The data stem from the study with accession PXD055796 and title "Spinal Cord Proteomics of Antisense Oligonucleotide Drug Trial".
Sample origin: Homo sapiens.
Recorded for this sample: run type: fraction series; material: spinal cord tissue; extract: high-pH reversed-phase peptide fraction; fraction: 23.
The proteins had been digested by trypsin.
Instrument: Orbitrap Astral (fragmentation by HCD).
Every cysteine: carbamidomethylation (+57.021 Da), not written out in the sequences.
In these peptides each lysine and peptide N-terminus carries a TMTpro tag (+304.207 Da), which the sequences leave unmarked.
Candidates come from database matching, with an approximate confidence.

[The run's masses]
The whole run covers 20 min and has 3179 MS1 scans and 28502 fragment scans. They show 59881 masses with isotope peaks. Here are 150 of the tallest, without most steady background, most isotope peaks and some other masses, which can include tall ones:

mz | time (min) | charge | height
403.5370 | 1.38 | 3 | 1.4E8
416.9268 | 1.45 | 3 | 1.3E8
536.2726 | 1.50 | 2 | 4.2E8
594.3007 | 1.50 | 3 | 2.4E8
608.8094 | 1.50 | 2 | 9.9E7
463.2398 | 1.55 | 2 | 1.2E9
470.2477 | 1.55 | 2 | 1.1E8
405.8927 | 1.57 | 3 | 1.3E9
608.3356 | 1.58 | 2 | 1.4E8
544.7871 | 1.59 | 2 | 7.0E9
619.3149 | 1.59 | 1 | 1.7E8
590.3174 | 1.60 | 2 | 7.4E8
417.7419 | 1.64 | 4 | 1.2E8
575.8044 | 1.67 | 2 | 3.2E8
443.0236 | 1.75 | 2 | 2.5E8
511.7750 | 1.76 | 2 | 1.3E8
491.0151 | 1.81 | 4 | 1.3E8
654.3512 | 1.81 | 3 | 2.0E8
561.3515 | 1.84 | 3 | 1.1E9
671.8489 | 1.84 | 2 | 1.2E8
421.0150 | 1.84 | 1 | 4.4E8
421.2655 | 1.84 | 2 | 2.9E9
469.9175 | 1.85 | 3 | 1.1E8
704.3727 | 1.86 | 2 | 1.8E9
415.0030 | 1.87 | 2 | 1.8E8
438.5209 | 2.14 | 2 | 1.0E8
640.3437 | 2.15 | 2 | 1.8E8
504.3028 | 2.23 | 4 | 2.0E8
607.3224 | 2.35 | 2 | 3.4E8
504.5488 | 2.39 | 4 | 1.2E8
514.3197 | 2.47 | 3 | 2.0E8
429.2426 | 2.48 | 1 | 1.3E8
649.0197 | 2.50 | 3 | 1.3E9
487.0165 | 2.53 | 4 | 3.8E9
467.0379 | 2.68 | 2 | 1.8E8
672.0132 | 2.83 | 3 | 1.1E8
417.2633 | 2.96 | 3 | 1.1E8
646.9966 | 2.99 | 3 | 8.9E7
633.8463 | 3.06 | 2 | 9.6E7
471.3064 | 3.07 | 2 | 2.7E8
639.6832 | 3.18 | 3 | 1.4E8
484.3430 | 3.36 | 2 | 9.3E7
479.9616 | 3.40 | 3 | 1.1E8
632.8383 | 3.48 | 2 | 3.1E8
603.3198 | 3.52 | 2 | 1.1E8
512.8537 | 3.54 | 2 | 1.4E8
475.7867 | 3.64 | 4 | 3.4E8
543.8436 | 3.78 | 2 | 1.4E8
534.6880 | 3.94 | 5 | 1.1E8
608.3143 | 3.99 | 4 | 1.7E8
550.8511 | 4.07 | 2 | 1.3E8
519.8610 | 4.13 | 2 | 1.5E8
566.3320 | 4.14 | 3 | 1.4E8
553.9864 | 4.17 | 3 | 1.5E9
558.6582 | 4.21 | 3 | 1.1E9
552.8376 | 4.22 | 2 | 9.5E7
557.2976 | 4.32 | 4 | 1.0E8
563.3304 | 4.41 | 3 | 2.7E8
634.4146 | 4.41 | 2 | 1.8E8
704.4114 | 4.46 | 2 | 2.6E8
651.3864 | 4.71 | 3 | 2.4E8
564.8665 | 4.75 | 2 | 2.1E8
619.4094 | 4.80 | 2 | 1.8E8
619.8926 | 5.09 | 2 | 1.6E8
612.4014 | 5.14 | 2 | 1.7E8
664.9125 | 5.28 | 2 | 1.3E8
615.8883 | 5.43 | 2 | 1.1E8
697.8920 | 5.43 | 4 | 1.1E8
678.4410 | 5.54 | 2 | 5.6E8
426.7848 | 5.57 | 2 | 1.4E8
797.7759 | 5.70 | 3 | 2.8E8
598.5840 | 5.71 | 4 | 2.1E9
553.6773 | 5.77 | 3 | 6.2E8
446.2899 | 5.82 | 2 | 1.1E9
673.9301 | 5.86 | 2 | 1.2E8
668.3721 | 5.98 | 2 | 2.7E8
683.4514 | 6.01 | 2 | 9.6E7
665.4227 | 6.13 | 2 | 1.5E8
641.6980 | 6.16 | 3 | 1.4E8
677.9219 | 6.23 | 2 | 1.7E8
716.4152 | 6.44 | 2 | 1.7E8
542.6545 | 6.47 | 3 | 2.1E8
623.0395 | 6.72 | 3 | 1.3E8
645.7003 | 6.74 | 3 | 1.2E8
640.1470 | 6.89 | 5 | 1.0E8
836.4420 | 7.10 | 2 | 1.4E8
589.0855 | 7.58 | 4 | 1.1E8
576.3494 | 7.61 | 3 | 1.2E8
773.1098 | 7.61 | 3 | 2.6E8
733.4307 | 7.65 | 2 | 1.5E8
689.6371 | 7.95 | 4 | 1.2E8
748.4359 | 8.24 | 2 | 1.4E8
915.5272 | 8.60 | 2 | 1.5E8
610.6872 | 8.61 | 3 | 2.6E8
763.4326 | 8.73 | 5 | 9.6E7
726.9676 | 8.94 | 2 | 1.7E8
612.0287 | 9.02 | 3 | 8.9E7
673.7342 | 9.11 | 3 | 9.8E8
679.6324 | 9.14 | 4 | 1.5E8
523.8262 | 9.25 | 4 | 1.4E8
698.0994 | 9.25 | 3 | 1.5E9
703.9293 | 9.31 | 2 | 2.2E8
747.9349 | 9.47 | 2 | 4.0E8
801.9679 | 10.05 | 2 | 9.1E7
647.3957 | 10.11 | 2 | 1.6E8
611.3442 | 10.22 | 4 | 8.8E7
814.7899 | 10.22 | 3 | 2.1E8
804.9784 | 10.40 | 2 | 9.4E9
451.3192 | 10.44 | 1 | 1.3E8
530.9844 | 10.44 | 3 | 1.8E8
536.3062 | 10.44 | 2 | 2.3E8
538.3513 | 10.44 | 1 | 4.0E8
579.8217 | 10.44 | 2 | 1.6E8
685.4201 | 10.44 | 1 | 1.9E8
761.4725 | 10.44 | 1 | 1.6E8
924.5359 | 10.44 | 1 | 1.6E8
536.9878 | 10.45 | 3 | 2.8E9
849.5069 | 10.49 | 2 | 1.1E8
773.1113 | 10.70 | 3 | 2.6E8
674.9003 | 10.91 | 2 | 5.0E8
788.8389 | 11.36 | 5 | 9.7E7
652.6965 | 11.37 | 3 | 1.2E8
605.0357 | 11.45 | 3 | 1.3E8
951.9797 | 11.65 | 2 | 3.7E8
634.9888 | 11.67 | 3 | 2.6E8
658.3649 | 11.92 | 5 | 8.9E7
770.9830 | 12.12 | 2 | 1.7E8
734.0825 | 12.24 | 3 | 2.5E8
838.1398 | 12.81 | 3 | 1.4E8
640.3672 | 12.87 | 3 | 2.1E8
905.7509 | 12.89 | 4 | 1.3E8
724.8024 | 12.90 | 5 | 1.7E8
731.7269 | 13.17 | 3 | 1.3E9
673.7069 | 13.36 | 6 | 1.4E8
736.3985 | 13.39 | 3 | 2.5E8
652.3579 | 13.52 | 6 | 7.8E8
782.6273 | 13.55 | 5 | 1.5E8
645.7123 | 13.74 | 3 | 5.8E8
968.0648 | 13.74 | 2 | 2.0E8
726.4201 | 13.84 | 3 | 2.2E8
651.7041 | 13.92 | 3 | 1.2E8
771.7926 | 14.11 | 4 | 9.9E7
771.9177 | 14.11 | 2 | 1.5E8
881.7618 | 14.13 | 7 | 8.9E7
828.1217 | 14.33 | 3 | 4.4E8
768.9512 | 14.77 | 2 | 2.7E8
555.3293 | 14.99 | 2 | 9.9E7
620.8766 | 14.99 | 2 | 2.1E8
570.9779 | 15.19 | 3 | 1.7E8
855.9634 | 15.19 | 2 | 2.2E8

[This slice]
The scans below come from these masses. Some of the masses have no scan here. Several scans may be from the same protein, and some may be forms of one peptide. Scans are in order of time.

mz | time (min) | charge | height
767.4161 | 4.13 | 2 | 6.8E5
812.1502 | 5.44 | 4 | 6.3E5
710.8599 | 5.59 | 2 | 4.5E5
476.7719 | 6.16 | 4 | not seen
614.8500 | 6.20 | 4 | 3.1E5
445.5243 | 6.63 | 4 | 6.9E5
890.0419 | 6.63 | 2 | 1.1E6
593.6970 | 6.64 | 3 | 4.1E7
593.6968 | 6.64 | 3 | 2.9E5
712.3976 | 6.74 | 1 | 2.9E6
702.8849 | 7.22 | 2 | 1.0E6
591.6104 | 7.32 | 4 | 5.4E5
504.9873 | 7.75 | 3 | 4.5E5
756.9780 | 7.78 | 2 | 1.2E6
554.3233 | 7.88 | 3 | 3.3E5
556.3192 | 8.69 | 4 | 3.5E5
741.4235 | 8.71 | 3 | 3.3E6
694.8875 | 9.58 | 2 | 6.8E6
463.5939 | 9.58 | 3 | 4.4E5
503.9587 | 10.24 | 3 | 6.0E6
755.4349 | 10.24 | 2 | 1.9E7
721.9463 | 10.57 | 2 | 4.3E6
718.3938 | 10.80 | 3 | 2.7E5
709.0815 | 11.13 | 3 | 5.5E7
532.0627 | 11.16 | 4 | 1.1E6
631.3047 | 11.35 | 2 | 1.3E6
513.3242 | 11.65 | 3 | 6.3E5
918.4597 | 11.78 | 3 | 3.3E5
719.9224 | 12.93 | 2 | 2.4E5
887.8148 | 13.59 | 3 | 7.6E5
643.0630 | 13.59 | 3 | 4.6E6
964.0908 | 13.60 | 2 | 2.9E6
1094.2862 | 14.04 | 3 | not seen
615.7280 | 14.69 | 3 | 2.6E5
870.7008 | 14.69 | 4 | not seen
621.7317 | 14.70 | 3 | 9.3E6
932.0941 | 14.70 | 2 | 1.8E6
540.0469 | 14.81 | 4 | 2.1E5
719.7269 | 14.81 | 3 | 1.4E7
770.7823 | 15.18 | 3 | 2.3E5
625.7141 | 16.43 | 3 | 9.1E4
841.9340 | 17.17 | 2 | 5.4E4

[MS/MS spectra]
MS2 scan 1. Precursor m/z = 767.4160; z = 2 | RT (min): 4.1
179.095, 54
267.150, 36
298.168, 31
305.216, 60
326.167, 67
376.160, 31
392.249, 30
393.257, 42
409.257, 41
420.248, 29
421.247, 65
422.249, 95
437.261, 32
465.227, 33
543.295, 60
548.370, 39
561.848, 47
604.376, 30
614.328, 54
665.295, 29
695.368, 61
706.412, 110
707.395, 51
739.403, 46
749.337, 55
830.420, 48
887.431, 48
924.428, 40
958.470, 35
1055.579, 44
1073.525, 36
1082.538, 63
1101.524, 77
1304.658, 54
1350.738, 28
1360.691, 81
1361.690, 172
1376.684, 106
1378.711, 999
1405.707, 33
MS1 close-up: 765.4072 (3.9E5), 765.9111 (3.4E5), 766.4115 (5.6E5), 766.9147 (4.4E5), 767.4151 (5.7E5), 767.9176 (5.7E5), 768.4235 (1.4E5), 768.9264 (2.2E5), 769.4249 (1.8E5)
ID: unassigned

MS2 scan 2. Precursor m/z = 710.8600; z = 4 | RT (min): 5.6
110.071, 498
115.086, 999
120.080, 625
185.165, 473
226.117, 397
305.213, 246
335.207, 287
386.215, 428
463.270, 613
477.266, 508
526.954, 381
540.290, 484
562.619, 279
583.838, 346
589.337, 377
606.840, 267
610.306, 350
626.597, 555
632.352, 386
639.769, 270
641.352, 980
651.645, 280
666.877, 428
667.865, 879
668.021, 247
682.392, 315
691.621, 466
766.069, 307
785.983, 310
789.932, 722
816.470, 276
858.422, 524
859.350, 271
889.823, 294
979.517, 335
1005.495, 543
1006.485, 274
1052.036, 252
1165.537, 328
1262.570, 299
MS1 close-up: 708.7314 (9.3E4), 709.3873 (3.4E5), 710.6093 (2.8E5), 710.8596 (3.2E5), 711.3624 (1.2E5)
ID: LHNFHQLSAPQPCFTFSHPNR at M+1 [0.99]
Peak identities: 110.071 [imm H]; 120.080 [imm F]; 226.117 [internal PQ]; 305.213 [whole tag]; 335.207 [b3^2]; 386.215 [y3]; 477.266 [b5^2]; 589.337 [b7-NH3^2]; 610.306 [y5]; 632.352 [b8-H2O^2]; 641.352 [b8^2]; 667.865 [b9-H2O^2]; 816.470 [b4]; 858.422 [y7]; 1005.495 [y8]; 1165.537 [y9]; 1262.570 [y10]

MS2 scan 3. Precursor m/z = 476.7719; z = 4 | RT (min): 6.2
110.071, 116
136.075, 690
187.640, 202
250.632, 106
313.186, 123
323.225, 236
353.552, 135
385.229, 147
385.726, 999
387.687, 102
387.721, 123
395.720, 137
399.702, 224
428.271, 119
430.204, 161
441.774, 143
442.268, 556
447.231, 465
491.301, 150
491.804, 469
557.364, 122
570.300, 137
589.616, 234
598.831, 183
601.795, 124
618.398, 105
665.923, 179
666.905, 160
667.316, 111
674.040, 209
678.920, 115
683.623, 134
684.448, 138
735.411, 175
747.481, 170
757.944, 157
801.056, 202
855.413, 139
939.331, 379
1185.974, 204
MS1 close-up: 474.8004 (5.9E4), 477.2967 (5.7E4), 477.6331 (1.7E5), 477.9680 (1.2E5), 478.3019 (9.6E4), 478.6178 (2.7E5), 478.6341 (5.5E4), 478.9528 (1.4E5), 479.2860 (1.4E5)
ID: TLHNLVIQYASQGR [0.90]
Peak identities: 110.071 [imm H]; 136.075 [imm Y]; 250.632 [y5-H2O^2]; 385.726 [b4^2]; 430.204 [y4-NH3]; 442.268 [b5^2]; 447.231 [y4]; 491.804 [b6^2]

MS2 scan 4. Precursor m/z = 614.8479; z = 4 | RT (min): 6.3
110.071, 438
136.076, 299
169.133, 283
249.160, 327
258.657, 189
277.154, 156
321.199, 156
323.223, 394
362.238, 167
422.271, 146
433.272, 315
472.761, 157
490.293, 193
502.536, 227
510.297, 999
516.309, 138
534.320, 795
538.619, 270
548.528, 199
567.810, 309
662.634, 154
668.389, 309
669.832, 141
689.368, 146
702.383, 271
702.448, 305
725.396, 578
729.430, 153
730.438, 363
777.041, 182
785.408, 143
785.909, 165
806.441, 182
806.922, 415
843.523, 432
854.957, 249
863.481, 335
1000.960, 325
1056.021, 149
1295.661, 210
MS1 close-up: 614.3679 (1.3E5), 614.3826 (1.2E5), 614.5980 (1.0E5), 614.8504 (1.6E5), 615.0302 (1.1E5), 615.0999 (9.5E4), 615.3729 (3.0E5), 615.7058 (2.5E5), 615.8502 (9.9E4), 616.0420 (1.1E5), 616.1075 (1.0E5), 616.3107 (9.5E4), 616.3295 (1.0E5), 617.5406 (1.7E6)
ID: QTPVLYAMLDHSRSTK at M+1 [0.90]
Peak identities: 110.071 [imm H]; 136.076 [imm Y]; 249.160 [internal LY-CO]; 277.154 [internal LY]; 433.272 [b1]; 510.297 [y6^2]; 516.309 [b2-H2O]; 534.320 [b2]; 567.810 [y7^2]; 702.448 [a4]; 725.396 [y10^2]; 730.438 [b4]; 806.922 [y11^2]; 843.523 [b5]; 854.957 [y12-NH3^2]

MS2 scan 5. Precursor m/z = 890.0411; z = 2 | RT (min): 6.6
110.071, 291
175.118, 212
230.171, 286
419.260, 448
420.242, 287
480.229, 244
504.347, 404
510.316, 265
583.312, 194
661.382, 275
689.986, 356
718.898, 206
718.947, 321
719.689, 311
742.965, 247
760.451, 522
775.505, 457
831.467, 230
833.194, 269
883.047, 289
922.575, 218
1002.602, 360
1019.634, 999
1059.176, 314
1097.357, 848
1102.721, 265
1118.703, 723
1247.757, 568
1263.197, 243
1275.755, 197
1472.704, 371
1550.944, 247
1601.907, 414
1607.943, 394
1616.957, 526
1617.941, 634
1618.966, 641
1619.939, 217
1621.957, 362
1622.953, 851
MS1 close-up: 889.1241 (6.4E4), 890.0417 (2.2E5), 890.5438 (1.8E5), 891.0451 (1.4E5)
ID: NIEVPFKPAR [0.99]
Peak identities: 175.118 [y1]; 419.260 [b1]; 504.347 [a2]; 510.316 [y6^2]; 661.382 [b3]; 718.947 [b7^2]; 760.451 [b4]; 775.505 [y4]; 922.575 [y5]; 1002.602 [y6-NH3]; 1019.634 [y6]; 1118.703 [y7]; 1247.757 [y8]

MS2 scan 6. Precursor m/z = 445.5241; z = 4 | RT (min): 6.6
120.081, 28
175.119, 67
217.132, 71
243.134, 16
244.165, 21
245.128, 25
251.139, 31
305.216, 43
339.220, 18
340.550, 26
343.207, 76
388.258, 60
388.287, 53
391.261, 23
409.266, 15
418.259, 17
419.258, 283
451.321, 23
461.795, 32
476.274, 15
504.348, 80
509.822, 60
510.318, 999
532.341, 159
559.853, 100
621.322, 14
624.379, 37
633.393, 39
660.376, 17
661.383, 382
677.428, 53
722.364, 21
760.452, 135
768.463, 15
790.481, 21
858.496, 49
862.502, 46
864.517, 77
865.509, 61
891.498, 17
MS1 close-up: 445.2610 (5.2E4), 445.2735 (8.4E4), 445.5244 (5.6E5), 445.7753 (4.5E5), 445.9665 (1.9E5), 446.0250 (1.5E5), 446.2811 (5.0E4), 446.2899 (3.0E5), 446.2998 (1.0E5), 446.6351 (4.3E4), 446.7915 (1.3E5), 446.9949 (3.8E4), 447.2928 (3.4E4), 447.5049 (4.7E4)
Same neutral mass as scan 5, at another charge and at about the same time. Shared peaks include scan 5's b1, b3, b4, y1 and y6^2.
ID: NIEVPFKPAR [0.99]
Peak identities: 120.081 [imm F]; 175.119 [y1]; 217.132 [internal PF-CO]; 243.134 [internal IE]; 245.128 [internal PF]; 305.216 [whole tag]; 340.550 [y6^3]; 343.207 [y3]; 388.258 [y4^2]; 391.261 [a1]; 419.258 [b1]; 461.795 [y5^2]; 504.348 [a2]; 510.318 [y6^2]; 532.341 [b2]; 559.853 [y7^2]; 624.379 [y8^2]; 633.393 [a3]; 661.383 [b3]; 677.428 [internal PFK]; 760.452 [b4]

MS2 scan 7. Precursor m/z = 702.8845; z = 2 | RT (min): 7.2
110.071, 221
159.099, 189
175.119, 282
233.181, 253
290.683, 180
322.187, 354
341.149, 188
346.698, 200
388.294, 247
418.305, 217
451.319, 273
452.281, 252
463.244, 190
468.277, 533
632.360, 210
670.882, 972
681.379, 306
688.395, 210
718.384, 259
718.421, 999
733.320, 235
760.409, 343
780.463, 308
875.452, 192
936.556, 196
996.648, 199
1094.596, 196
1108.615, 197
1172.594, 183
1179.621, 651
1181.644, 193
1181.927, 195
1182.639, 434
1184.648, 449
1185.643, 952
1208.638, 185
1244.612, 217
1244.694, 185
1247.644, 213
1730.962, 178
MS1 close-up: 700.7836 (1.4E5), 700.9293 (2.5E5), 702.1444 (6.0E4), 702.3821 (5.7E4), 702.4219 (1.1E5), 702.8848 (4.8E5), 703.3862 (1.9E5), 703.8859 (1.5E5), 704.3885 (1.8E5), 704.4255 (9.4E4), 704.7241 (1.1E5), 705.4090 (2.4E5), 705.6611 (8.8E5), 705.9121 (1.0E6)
ID: YLQAVGM(+15.99)FR [0.90]
Peak identities: 175.119 [y1]; 322.187 [y2]; 468.277 [b1]; 670.882 [prec-CH4SO^2]; 760.409 [y7-CH4SO]; 780.463 [b4]; 936.556 [b6]

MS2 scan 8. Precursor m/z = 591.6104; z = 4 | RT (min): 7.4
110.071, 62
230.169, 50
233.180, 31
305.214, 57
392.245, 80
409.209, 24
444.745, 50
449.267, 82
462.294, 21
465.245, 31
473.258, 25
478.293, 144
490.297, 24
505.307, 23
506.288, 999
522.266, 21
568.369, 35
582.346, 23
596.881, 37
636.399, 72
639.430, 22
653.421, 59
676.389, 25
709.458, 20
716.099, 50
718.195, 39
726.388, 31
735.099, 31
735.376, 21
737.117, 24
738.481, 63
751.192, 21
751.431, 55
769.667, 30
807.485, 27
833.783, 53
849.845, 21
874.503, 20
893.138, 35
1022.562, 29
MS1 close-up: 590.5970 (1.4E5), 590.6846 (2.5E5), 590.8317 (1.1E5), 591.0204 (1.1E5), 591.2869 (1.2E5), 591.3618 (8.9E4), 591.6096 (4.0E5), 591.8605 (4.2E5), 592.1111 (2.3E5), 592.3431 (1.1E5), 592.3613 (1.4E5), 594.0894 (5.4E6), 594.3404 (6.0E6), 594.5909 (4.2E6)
ID: KGEVLGLLGHN(+0.98)GAGK [0.50]; KGEVIGLLGHN(+0.98)GAGK [0.50]
Peak identities for the first candidate: 110.071 [imm H]; 305.214 [whole tag]; 444.745 [y6^2]; 462.294 [b3^2]; 473.258 [y7^2]; 568.369 [b5^2]; 596.881 [b6^2]; 636.399 [y4]; 653.421 [b7^2]; 738.481 [b9^2]; 751.431 [y5]

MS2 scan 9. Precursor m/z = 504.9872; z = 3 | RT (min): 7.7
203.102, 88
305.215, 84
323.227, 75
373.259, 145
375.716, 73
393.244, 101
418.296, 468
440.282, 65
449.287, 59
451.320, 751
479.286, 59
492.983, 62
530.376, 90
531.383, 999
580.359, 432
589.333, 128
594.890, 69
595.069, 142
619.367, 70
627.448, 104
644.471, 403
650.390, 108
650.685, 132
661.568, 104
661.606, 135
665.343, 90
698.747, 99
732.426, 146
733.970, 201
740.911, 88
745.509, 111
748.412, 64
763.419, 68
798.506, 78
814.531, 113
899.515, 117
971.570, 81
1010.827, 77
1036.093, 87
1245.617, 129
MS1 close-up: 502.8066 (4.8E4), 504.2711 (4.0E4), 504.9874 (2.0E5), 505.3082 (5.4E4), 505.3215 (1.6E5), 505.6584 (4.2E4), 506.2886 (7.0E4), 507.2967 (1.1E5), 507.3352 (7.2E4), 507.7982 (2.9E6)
ID: LLLTSTEK [0.99]
Peak identities: 305.215 [whole tag]; 375.716 [y4-H2O^2]; 418.296 [b1]; 451.320 [y1]; 531.383 [b2]; 580.359 [y2]; 644.471 [b3]; 745.509 [b4]; 814.531 [b5-H2O]

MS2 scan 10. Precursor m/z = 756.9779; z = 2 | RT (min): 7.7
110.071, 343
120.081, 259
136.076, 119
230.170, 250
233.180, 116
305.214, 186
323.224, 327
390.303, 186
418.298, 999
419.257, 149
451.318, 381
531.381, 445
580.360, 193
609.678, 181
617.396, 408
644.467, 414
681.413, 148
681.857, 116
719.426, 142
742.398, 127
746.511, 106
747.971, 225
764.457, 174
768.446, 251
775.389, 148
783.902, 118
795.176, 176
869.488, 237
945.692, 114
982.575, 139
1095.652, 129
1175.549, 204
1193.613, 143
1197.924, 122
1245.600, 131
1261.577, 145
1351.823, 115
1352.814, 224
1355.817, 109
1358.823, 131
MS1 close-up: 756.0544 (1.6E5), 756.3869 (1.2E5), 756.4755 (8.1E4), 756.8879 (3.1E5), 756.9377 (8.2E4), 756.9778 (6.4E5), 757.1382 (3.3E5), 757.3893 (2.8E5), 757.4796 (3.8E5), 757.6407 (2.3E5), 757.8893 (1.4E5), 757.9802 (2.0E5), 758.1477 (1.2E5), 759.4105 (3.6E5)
Same neutral mass as scan 9, in a different charge state and at about the same time. Recurring here: scan 9's b1, b2, b3, y1 and y2.
ID: LLLTSTEK [0.99]
Peak identities: 305.214 [whole tag]; 390.303 [a1]; 418.298 [b1]; 451.318 [y1]; 531.381 [b2]; 580.360 [y2]; 644.467 [b3]; 681.413 [y3]; 747.971 [prec-H2O^2]; 768.446 [y4]; 869.488 [y5]; 982.575 [y6]; 1095.652 [y7]

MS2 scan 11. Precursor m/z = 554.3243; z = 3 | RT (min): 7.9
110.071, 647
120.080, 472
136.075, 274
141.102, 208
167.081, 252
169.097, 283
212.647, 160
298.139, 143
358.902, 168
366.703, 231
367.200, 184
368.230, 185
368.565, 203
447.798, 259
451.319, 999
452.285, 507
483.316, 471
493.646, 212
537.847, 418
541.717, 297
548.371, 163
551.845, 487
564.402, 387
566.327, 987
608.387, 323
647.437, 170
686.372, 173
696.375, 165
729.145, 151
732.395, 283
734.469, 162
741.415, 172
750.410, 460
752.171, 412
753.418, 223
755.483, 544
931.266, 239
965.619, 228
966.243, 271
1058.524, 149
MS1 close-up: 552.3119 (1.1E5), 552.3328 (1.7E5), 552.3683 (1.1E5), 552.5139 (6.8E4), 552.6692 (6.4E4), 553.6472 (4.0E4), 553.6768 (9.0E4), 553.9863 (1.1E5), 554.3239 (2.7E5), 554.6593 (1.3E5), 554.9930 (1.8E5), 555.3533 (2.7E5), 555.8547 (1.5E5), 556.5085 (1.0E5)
ID: FNPSISM(+15.99)IK [0.99]
Peak identities: 120.080 [imm F]; 451.319 [y1]; 452.285 [b1]; 564.402 [y2]; 566.327 [b2]; 647.437 [y3-CH4SO]; 732.395 [b4-H2O]; 734.469 [y4-CH4SO]; 750.410 [b4]

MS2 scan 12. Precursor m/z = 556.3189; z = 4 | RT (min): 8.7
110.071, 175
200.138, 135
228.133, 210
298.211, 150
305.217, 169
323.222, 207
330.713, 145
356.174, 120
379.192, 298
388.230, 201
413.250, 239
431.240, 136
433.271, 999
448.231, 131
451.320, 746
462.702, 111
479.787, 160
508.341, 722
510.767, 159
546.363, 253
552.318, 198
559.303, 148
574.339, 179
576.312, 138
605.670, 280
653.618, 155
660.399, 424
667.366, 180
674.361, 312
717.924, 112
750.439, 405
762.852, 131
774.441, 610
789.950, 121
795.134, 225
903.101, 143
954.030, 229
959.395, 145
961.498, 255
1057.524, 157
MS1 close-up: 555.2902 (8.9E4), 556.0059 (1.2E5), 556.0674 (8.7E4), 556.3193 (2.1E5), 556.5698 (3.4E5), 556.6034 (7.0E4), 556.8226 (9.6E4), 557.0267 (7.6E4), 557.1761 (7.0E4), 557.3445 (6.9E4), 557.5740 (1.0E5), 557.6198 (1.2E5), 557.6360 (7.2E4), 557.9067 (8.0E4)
ID: QLNNLALLCQNQGK [0.99]
Peak identities: 200.138 [internal LN-CO]; 228.133 [internal LN]; 298.211 [internal LAL]; 305.217 [whole tag]; 431.240 [y5-NH3^2]; 433.271 [b1]; 451.320 [y1]; 508.341 [y2]; 546.363 [b2]; 576.312 [y7^2]; 660.399 [b3]; 750.439 [y4]; 774.441 [b4]

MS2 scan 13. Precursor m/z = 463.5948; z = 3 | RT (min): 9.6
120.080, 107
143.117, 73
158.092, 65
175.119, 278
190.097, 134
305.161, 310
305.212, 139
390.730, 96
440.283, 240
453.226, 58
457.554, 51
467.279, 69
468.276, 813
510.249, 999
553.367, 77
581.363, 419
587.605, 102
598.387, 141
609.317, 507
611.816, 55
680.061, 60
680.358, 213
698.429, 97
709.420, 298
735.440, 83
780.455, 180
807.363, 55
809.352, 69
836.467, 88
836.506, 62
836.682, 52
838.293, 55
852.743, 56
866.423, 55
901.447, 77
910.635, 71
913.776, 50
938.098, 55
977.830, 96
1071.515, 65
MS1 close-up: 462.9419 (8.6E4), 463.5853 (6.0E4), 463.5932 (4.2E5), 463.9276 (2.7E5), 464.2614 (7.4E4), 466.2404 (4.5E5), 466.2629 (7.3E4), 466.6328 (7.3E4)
Against scan 7, this peptide measures about 15.99 Da lighter. The peaks in common include that scan's b1, b4 and y1.
ID: YLQAVGMFR [0.99]
Peak identities: 120.080 [imm F]; 158.092 [y1-NH3]; 175.119 [y1]; 305.161 [y5^2]; 305.212 [whole tag]; 440.283 [a1]; 453.226 [y3]; 468.276 [b1]; 510.249 [y4]; 553.367 [a2]; 581.363 [b2]; 609.317 [y5]; 680.358 [y6]; 709.420 [b3]; 780.455 [b4]

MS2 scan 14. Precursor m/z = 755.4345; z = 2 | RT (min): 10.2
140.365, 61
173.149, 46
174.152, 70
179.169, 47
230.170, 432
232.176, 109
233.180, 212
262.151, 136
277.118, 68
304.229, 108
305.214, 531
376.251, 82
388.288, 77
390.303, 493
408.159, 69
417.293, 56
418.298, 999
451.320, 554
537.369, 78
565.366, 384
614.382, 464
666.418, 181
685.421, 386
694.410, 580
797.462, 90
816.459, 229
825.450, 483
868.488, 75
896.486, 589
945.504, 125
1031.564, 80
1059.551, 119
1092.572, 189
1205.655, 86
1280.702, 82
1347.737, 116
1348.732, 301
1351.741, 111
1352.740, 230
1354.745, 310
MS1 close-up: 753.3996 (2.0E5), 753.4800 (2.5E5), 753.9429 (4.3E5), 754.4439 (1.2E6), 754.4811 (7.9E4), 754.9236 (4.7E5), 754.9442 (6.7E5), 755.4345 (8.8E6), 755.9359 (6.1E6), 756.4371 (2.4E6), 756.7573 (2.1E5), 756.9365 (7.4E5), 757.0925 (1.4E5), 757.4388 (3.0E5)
ID: LFEMAYK [0.99]
Peak identities: 277.118 [internal FE]; 305.214 [whole tag]; 390.303 [a1]; 408.159 [internal FEM]; 418.298 [b1]; 451.320 [y1]; 537.369 [a2]; 565.366 [b2]; 614.382 [y2]; 666.418 [a3]; 685.421 [y3]; 694.410 [b3]; 816.459 [y4]; 825.450 [b4]; 868.488 [a5]; 896.486 [b5]; 945.504 [y5]; 1059.551 [b6]; 1092.572 [y6]

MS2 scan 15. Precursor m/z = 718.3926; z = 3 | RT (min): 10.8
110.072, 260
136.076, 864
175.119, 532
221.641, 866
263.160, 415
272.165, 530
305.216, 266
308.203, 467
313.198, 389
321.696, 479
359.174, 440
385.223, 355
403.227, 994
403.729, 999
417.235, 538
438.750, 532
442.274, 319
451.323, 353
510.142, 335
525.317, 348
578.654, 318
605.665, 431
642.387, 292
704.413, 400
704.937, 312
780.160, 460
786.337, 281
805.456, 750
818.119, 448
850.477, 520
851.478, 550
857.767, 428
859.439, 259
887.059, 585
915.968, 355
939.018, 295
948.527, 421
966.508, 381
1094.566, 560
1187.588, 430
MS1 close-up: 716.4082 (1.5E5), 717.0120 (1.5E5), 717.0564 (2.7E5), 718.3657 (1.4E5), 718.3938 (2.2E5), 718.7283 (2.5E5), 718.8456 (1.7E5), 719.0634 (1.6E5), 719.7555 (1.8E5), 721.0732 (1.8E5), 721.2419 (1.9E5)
ID: HTVYAALQDFSQVTLR [0.90]
Peak identities: 110.072 [imm H]; 136.076 [imm Y]; 175.119 [y1]; 221.641 [b1^2]; 263.160 [b2-H2O^2]; 272.165 [b2^2]; 305.216 [whole tag]; 321.696 [b3^2]; 403.227 [b4^2]; 403.729 [b4^2 iso1]; 417.235 [y7-NH3^2]; 438.750 [b5^2]; 442.274 [b1]; 525.317 [b2-H2O]; 642.387 [b3]; 805.456 [b4]; 850.477 [y7]; 851.478 [y7 iso1]

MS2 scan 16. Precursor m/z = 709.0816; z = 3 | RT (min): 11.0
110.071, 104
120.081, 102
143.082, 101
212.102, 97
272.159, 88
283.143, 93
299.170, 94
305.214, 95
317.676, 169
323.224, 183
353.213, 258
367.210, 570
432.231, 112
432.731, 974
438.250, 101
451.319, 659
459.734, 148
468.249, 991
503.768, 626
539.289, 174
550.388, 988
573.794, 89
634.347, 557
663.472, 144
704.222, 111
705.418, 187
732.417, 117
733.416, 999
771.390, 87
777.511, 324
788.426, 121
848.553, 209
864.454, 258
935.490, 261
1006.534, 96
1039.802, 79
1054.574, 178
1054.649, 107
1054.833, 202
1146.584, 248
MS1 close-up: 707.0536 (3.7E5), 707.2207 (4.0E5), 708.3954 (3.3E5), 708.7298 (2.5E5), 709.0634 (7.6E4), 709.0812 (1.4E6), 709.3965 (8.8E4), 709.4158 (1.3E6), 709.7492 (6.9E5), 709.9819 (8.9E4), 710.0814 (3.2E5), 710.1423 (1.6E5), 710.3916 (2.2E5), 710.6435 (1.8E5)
ID: SQNVMAAASIANIVK [0.99]
Peak identities: 143.082 [internal AA]; 272.159 [internal ASI]; 299.170 [internal IAN]; 305.214 [whole tag]; 451.319 [y1]; 550.388 [y2]; 634.347 [b3]; 663.472 [y3]; 705.418 [a4]; 733.416 [b4]; 777.511 [y4]; 848.553 [y5]; 864.454 [b5]; 935.490 [b6]; 1006.534 [b7]; 1146.584 [b9-H2O]

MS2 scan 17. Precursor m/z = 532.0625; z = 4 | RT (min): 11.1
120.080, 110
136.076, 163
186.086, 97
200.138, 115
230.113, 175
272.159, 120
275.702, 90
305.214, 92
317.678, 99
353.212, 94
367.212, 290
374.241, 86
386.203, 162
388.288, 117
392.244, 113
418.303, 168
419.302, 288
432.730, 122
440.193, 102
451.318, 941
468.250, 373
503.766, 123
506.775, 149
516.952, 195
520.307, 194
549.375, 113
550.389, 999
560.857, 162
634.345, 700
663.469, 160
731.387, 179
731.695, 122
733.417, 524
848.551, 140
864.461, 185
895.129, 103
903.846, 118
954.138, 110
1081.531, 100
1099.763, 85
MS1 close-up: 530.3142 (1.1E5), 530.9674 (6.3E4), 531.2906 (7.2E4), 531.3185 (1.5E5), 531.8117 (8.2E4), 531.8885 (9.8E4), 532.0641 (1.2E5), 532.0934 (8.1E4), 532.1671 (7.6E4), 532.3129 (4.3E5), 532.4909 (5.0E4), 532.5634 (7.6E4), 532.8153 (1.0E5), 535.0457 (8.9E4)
Same neutral mass as scan 16, in a different charge state and at about the same time. The peaks in common include that scan's b3, b4, b5, y1, y2, y3 and y5.
ID: SQNVMAAASIANIVK [0.99]
Peak identities: 186.086 [internal AN]; 230.113 [internal AAS]; 272.159 [internal ASI]; 275.702 [y2^2]; 305.214 [whole tag]; 386.203 [internal SIAN]; 392.244 [b1]; 451.318 [y1]; 520.307 [b2]; 550.389 [y2]; 634.345 [b3]; 663.469 [y3]; 733.417 [b4]; 848.551 [y5]; 864.461 [b5]

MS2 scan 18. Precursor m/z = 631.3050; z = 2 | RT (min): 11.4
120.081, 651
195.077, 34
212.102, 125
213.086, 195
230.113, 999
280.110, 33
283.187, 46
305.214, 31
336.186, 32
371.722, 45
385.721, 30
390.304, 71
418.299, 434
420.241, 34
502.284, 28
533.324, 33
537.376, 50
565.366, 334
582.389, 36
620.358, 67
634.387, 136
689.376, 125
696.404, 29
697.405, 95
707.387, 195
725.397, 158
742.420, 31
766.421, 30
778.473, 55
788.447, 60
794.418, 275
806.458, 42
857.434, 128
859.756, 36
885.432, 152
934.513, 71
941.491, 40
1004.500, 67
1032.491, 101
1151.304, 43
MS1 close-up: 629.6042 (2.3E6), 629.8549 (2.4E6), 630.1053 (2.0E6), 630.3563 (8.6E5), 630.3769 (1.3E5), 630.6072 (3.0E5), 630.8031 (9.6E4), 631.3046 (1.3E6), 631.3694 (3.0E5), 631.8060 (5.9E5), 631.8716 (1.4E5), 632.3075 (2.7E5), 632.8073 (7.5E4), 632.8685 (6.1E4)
ID: LFCCFPN [0.95]
Peak identities: 120.081 [imm F]; 212.102 [y2-H2O]; 213.086 [y2-NH3]; 230.113 [y2]; 305.214 [whole tag]; 390.304 [a1]; 418.299 [b1]; 537.376 [a2]; 565.366 [b2]; 697.405 [a3]; 707.387 [b3-H2O]; 725.397 [b3]; 857.434 [a4]; 885.432 [b4]; 1004.500 [a5]; 1032.491 [b5]

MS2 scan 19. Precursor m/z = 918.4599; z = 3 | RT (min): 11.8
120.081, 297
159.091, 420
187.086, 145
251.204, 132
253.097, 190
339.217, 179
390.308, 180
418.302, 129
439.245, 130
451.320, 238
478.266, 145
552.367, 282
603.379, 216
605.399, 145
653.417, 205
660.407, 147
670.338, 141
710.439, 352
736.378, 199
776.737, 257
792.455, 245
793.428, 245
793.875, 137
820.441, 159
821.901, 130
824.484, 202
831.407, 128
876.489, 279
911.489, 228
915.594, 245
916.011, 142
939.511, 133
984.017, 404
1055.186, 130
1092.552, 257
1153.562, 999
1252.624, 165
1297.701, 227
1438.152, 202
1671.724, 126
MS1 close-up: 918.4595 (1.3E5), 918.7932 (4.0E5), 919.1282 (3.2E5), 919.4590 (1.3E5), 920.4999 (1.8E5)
ID: LGQGCFGEVWM(+15.99)GTWNGTTK [0.98]
Peak identities: 120.081 [imm F]; 159.091 [imm W]; 390.308 [a1]; 418.302 [b1]; 451.320 [y1]; 552.367 [y2]; 603.379 [b3]; 653.417 [y3]; 660.407 [b4]; 710.439 [y4]; 820.441 [b5]; 824.484 [y5]; 1153.562 [b8]; 1252.624 [b9]

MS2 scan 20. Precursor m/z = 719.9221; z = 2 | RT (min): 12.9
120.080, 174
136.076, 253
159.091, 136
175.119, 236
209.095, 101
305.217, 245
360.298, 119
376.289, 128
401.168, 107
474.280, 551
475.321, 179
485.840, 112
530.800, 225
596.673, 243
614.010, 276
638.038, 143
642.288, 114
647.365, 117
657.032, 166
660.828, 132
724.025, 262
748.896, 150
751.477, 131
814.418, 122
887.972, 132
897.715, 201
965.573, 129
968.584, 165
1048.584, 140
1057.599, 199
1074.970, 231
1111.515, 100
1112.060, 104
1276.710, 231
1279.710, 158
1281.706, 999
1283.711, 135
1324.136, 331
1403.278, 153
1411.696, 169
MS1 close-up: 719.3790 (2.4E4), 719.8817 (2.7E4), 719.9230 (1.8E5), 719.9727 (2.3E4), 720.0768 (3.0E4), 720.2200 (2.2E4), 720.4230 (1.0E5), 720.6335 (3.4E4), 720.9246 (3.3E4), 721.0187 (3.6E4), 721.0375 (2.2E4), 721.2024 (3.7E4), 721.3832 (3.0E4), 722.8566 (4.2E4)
ID: VALYVDWIR [0.95]
Peak identities: 136.076 [imm Y]; 159.091 [imm W]; 175.119 [y1]; 305.217 [whole tag]; 376.289 [a1]; 474.280 [y3]; 475.321 [b2]; 751.477 [b4]; 965.573 [b6]

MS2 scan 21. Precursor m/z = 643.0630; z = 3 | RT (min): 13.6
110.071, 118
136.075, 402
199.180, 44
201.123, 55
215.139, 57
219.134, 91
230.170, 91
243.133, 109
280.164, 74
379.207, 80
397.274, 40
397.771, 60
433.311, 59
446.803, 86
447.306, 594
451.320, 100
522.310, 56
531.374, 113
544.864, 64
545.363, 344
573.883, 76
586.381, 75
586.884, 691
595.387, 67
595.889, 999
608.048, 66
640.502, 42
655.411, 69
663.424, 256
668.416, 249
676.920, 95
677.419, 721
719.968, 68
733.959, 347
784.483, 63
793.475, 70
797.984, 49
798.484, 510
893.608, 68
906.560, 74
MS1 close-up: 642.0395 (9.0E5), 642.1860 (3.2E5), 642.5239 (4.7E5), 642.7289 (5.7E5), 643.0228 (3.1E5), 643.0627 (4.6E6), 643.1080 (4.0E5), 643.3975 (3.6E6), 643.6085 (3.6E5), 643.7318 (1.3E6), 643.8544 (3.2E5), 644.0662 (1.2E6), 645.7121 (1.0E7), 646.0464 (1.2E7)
ID: GKVPVTYLELLS [0.99]
Peak identities: 136.075 [imm Y]; 201.123 [y2-H2O]; 215.139 [internal LE-CO]; 219.134 [y2]; 243.133 [internal LE]; 397.771 [b2^2]; 447.306 [b3^2]; 545.363 [b5^2]; 586.884 [b6-H2O^2]; 595.889 [b6^2]; 668.416 [b7-H2O^2]; 677.419 [b7^2]; 733.959 [b8^2]; 798.484 [b9^2]; 893.608 [b3]

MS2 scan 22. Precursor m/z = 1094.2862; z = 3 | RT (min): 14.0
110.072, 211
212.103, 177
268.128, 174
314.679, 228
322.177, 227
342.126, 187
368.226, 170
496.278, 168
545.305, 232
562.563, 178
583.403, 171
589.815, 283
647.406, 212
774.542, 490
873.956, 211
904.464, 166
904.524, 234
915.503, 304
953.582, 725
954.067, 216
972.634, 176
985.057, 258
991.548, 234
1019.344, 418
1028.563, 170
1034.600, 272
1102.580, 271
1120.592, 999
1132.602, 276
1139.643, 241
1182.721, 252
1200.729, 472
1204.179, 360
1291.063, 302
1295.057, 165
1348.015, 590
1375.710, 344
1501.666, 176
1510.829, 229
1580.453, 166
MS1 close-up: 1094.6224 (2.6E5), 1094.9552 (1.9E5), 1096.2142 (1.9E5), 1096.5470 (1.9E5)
ID: TQLWASEPGTPPLPTSLPSQNPILK [0.90]
Peak identities: 496.278 [internal PLPTS]; 647.406 [b3]; 774.542 [y4]; 904.524 [b5]; 953.582 [y15^2]; 991.548 [b6]; 1102.580 [b7-H2O]; 1120.592 [b7]; 1182.721 [y8-H2O]; 1200.729 [y8]; 1375.710 [b10]

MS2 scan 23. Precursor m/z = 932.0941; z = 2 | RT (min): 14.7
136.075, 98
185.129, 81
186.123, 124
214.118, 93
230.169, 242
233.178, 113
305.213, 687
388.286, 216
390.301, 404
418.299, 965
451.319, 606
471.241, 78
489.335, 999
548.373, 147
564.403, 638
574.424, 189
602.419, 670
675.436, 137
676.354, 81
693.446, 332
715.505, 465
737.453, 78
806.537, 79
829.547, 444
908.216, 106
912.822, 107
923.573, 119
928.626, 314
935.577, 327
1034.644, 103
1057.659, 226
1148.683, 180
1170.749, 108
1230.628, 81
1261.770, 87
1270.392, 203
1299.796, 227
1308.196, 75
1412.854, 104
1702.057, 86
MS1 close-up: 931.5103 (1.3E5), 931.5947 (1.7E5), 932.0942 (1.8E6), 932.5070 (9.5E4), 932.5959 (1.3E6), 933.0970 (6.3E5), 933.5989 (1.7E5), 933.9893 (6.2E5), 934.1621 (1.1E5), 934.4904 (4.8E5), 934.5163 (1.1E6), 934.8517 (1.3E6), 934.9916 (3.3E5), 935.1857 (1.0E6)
ID: IALLNVELELK [0.99]
Peak identities: 185.129 [internal AL]; 186.123 [internal NV-CO]; 214.118 [internal NV]; 305.213 [whole tag]; 390.301 [a1]; 418.299 [b1]; 451.319 [y1]; 489.335 [b2]; 564.403 [y2]; 574.424 [a3]; 602.419 [b3]; 675.436 [y3-H2O]; 693.446 [y3]; 715.505 [b4]; 806.537 [y4]; 829.547 [b5]; 923.573 [prec-NH3^2]; 928.626 [b6]; 935.577 [y5]; 1034.644 [y6]; 1057.659 [b7]; 1148.683 [y7]; 1170.749 [b8]; 1261.770 [y8]; 1299.796 [b9]; 1412.854 [b10]

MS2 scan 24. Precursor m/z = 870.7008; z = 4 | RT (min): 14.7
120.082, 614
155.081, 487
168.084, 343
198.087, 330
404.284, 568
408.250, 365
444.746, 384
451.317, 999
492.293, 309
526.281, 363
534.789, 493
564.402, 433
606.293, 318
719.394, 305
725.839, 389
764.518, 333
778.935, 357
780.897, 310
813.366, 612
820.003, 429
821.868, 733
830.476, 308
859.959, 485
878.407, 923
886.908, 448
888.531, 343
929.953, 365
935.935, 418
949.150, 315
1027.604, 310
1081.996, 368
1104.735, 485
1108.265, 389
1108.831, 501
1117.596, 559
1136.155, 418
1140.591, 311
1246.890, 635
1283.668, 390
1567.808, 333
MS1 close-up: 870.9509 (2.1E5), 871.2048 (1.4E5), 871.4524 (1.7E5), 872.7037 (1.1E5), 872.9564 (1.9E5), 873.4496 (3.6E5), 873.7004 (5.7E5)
ID: EGHLFYCTCSTLPGLLQSMDLSTLK [0.90]
Peak identities: 120.082 [imm F]; 444.746 [b5^2]; 451.317 [y1]; 526.281 [b6^2]; 564.402 [y2]; 606.293 [b7^2]; 821.868 [b11-H2O^2]; 878.407 [b12-H2O^2]; 935.935 [b13^2]

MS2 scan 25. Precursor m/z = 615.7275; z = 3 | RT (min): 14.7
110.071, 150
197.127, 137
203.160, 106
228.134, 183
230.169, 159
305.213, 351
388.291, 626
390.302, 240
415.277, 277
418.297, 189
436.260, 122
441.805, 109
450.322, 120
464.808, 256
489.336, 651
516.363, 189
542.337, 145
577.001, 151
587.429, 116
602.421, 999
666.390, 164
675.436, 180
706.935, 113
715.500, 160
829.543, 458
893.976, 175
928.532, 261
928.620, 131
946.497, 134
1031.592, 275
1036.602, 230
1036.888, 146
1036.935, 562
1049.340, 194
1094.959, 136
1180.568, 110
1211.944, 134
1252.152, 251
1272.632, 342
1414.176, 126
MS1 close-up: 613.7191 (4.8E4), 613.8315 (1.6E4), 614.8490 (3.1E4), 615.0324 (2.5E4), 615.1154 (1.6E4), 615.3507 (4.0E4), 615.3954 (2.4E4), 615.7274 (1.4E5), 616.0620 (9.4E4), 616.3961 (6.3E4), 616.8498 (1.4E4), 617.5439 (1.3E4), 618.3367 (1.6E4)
Compared with scan 23, the neutral mass is about 18.01 Da lighter. Recurring here: scan 23's b1, b2, b3, b4, b5 and b6. Moved by the same mass: scan 23's y3 to 675.436.
ID: IALLNVELE(-18.01)LK [0.75]; IALLNVE(-18.01)LELK [0.15]
Peak identities for the first candidate: 305.213 [whole tag]; 390.302 [a1]; 418.297 [b1]; 489.336 [b2]; 602.421 [b3]; 675.436 [y3]; 715.500 [b4]; 829.543 [b5]; 928.620 [b6]

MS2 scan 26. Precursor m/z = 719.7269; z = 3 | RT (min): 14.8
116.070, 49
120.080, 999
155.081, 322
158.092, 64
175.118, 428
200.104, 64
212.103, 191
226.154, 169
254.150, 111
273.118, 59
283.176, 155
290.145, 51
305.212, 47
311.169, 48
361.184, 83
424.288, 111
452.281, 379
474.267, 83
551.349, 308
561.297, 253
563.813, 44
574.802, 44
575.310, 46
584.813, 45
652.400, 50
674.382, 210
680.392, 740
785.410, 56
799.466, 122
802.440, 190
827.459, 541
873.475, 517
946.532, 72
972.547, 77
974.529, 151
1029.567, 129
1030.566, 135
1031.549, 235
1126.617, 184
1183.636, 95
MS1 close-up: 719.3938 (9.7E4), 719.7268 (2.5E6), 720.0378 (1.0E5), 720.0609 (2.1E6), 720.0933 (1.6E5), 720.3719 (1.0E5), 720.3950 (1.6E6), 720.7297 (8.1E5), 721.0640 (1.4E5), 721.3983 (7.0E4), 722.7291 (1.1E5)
ID: FVEFFGPGVAQLSIADR [0.99]
Peak identities: 120.080 [imm F]; 155.081 [internal GP]; 158.092 [y1-NH3]; 175.118 [y1]; 200.104 [internal AQ]; 212.103 [internal GPG]; 254.150 [internal PGV]; 273.118 [y2-NH3]; 290.145 [y2]; 305.212 [whole tag]; 311.169 [internal GPGV]; 361.184 [y3]; 424.288 [a1]; 452.281 [b1]; 474.267 [y4]; 551.349 [b2]; 561.297 [y5]; 563.813 [y11^2]; 652.400 [a3]; 674.382 [y6]; 680.392 [b3]; 785.410 [y7-NH3]; 799.466 [a4]; 802.440 [y7]; 827.459 [b4]; 873.475 [y8]; 946.532 [a5]; 972.547 [y9]; 974.529 [b5]; 1029.567 [y10]; 1030.566 [y10 iso1]; 1031.549 [b6]; 1126.617 [y11]; 1183.636 [y12]

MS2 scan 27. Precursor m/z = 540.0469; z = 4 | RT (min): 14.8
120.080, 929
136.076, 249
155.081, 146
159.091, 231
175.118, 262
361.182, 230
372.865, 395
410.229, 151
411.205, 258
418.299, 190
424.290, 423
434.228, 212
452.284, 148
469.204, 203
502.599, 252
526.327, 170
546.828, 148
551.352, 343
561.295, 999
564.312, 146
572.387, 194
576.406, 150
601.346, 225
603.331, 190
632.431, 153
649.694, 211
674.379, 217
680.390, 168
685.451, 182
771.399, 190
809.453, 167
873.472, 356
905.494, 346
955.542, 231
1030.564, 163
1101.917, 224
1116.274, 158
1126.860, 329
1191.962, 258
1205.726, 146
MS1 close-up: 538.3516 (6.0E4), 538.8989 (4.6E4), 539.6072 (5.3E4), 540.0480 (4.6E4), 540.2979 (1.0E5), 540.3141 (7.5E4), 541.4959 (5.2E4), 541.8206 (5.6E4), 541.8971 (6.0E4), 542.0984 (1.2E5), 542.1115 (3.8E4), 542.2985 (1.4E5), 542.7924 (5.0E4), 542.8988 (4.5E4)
The same neutral mass as scan 26, in a different charge state and at about the same time. The peaks in common include that scan's b1, b2, b3, y1, y3, y5, y6 and y8.
ID: FVEFFGPGVAQLSIADR [0.99]
Peak identities: 120.080 [imm F]; 155.081 [internal GP]; 175.118 [y1]; 361.182 [y3]; 424.290 [a1]; 452.284 [b1]; 551.352 [b2]; 561.295 [y5]; 674.379 [y6]; 680.390 [b3]; 809.453 [b4-H2O]; 873.472 [y8]

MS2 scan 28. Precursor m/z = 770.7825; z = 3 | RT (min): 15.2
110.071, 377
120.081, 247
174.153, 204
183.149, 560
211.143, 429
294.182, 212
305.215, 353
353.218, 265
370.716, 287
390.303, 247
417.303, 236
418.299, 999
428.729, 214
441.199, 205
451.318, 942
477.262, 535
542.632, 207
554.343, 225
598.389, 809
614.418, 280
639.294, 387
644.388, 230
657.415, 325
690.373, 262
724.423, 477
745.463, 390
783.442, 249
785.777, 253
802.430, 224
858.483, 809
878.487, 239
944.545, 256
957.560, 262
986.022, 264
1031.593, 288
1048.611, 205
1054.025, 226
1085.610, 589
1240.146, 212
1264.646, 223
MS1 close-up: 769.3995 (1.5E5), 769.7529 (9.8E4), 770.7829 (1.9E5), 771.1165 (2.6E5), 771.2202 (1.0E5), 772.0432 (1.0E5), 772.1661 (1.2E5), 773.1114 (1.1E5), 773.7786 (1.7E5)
ID: LPVEDVQPLAQAFFK [0.99]
Peak identities: 120.081 [imm F]; 183.149 [internal PL-CO]; 211.143 [internal PL]; 305.215 [whole tag]; 390.303 [a1]; 418.299 [b1]; 441.199 [internal PVED]; 451.318 [y1]; 598.389 [y2]; 614.418 [b3]; 745.463 [y3]; 858.483 [b5]; 944.545 [y5]; 957.560 [b6]; 1085.610 [b7]

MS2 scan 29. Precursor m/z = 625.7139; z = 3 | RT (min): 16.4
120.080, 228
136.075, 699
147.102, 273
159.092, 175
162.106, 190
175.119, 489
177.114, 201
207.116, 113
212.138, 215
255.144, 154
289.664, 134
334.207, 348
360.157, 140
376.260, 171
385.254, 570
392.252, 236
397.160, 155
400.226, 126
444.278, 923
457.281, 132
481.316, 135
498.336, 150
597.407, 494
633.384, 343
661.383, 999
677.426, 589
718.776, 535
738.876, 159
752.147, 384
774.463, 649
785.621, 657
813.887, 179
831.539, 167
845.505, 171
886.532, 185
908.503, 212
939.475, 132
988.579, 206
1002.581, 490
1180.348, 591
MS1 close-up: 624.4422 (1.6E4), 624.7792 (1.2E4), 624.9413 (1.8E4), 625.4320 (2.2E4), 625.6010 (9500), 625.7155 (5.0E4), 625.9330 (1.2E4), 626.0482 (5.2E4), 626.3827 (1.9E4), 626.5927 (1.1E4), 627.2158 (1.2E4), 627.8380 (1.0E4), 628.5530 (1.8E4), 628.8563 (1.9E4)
ID: AEGVLLDYLVLLPR [0.99]
Peak identities: 136.075 [imm Y]; 175.119 [y1]; 255.144 [y2-NH3]; 385.254 [y3]; 481.316 [y4-NH3]; 498.336 [y4]; 597.407 [y5]; 633.384 [a4]; 661.383 [b4]; 774.463 [b5]; 988.579 [y8]; 1002.581 [b7]

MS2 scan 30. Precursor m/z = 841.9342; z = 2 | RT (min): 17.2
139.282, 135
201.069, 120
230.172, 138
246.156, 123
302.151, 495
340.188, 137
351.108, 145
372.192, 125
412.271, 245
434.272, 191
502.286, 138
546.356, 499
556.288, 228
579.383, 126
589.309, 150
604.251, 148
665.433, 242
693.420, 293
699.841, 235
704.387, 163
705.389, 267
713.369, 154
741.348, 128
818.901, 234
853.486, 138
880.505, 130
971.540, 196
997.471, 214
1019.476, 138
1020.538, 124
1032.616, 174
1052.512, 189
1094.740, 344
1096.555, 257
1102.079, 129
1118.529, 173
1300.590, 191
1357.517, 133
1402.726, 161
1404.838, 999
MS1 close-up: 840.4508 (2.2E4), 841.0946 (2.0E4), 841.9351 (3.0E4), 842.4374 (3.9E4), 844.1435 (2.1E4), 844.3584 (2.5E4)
ID: IQFPIEMSMPW [0.45]
Peak identities: 302.151 [y2]; 546.356 [b2]; 665.433 [a3]; 693.420 [b3]; 1032.616 [b6]

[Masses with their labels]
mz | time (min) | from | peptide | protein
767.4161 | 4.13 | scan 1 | no label | -
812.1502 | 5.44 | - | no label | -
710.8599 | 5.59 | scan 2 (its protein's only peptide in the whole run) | LHNFHQLSAPQPCFTFSHPNR at M+1 | PRMT5 (rests on one peptide)
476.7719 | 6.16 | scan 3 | TLHNLVIQYASQGR | KLC1 (or a close relative)
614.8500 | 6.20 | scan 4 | QTPVLYAMLDHSRSTK at M+1 | MPZ
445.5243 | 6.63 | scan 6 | NIEVPFKPAR | ACO1
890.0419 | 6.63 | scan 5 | NIEVPFKPAR | ACO1
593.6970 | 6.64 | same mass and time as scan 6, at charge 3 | NIEVPFKPAR | ACO1
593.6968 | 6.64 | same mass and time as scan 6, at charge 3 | NIEVPFKPAR | ACO1
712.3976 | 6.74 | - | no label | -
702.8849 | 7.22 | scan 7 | YLQAVGM(+15.99)FR | ACO1
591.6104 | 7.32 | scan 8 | KGEVLGLLGHN(+0.98)GAGK (I or L uncertain) | ABCA8 (or a close relative)
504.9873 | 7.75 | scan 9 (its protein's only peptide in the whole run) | LLLTSTEK | TRMT10C (rests on one peptide)
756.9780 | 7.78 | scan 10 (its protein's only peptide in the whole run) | LLLTSTEK | TRMT10C (rests on one peptide)
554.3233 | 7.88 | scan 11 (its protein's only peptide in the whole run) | FNPSISM(+15.99)IK | CUL2 (rests on one peptide)
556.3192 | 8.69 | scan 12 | QLNNLALLCQNQGK | KLC1 (or a close relative)
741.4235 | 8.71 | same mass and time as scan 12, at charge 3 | QLNNLALLCQNQGK | KLC1 (or a close relative)
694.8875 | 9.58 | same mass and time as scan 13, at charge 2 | YLQAVGMFR | ACO1
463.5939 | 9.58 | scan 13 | YLQAVGMFR | ACO1
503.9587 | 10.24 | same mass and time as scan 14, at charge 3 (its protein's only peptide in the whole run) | LFEMAYK | HSPA9 (rests on one peptide)
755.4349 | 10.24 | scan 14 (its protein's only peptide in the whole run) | LFEMAYK | HSPA9 (rests on one peptide)
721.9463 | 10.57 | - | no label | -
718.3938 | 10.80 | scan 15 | HTVYAALQDFSQVTLR | CYFIP1
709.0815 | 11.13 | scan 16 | SQNVMAAASIANIVK | TCP1
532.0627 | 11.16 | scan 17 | SQNVMAAASIANIVK | TCP1
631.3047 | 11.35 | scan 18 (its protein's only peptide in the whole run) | LFCCFPN | GSN (rests on one peptide)
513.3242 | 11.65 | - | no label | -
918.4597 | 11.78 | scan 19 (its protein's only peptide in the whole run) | LGQGCFGEVWM(+15.99)GTWNGTTK | YES1 (rests on one peptide)
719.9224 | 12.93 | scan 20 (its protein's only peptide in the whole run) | VALYVDWIR | PRTN3 (rests on one peptide)
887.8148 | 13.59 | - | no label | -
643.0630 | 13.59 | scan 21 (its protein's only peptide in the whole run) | GKVPVTYLELLS | SH3GLB2 (rests on one peptide)
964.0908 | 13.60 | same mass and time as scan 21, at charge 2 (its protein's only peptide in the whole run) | GKVPVTYLELLS | SH3GLB2 (rests on one peptide)
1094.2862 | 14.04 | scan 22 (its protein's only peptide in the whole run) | TQLWASEPGTPPLPTSLPSQNPILK | SRRT (rests on one peptide)
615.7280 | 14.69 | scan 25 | IALLNVELE(-18.01)LK (site uncertain) | CCT7
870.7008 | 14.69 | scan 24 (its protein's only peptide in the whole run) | EGHLFYCTCSTLPGLLQSMDLSTLK | ALG13 (rests on one peptide)
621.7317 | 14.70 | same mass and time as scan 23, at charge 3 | IALLNVELELK | CCT7
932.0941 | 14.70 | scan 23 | IALLNVELELK | CCT7
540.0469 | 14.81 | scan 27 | FVEFFGPGVAQLSIADR | ACO1
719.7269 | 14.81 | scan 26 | FVEFFGPGVAQLSIADR | ACO1
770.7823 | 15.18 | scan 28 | LPVEDVQPLAQAFFK | ABCA8
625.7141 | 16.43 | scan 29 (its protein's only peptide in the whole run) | AEGVLLDYLVLLPR | LAMA3 (rests on one peptide)
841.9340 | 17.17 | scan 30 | IQFPIEMSMPW (only a guess) | CYFIP1 (or a close relative), if the peptide is right

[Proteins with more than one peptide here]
- Scans 3 and 12: 2 peptides of Kinesin light chain 1 (KLC1, Q07866). These scans cover residues 215-228 and 341-354 of its 573 residues. Each could also come from a close relative.
- Scans 5, 6, 7, 13, 26 and 27: 3 peptides of Cytoplasmic aconitate hydratase (ACO1, P21399). These scans cover residues 73-82, 277-293 and 336-344 of its 889 residues.
- Scans 8 and 28: 2 peptides of ABC-type organic anion transporter ABCA8 (ABCA8, O94911). These scans cover residues 1315-1329 and 1553-1567 of its 1621 residues. 1 of the peptides could also come from a close relative.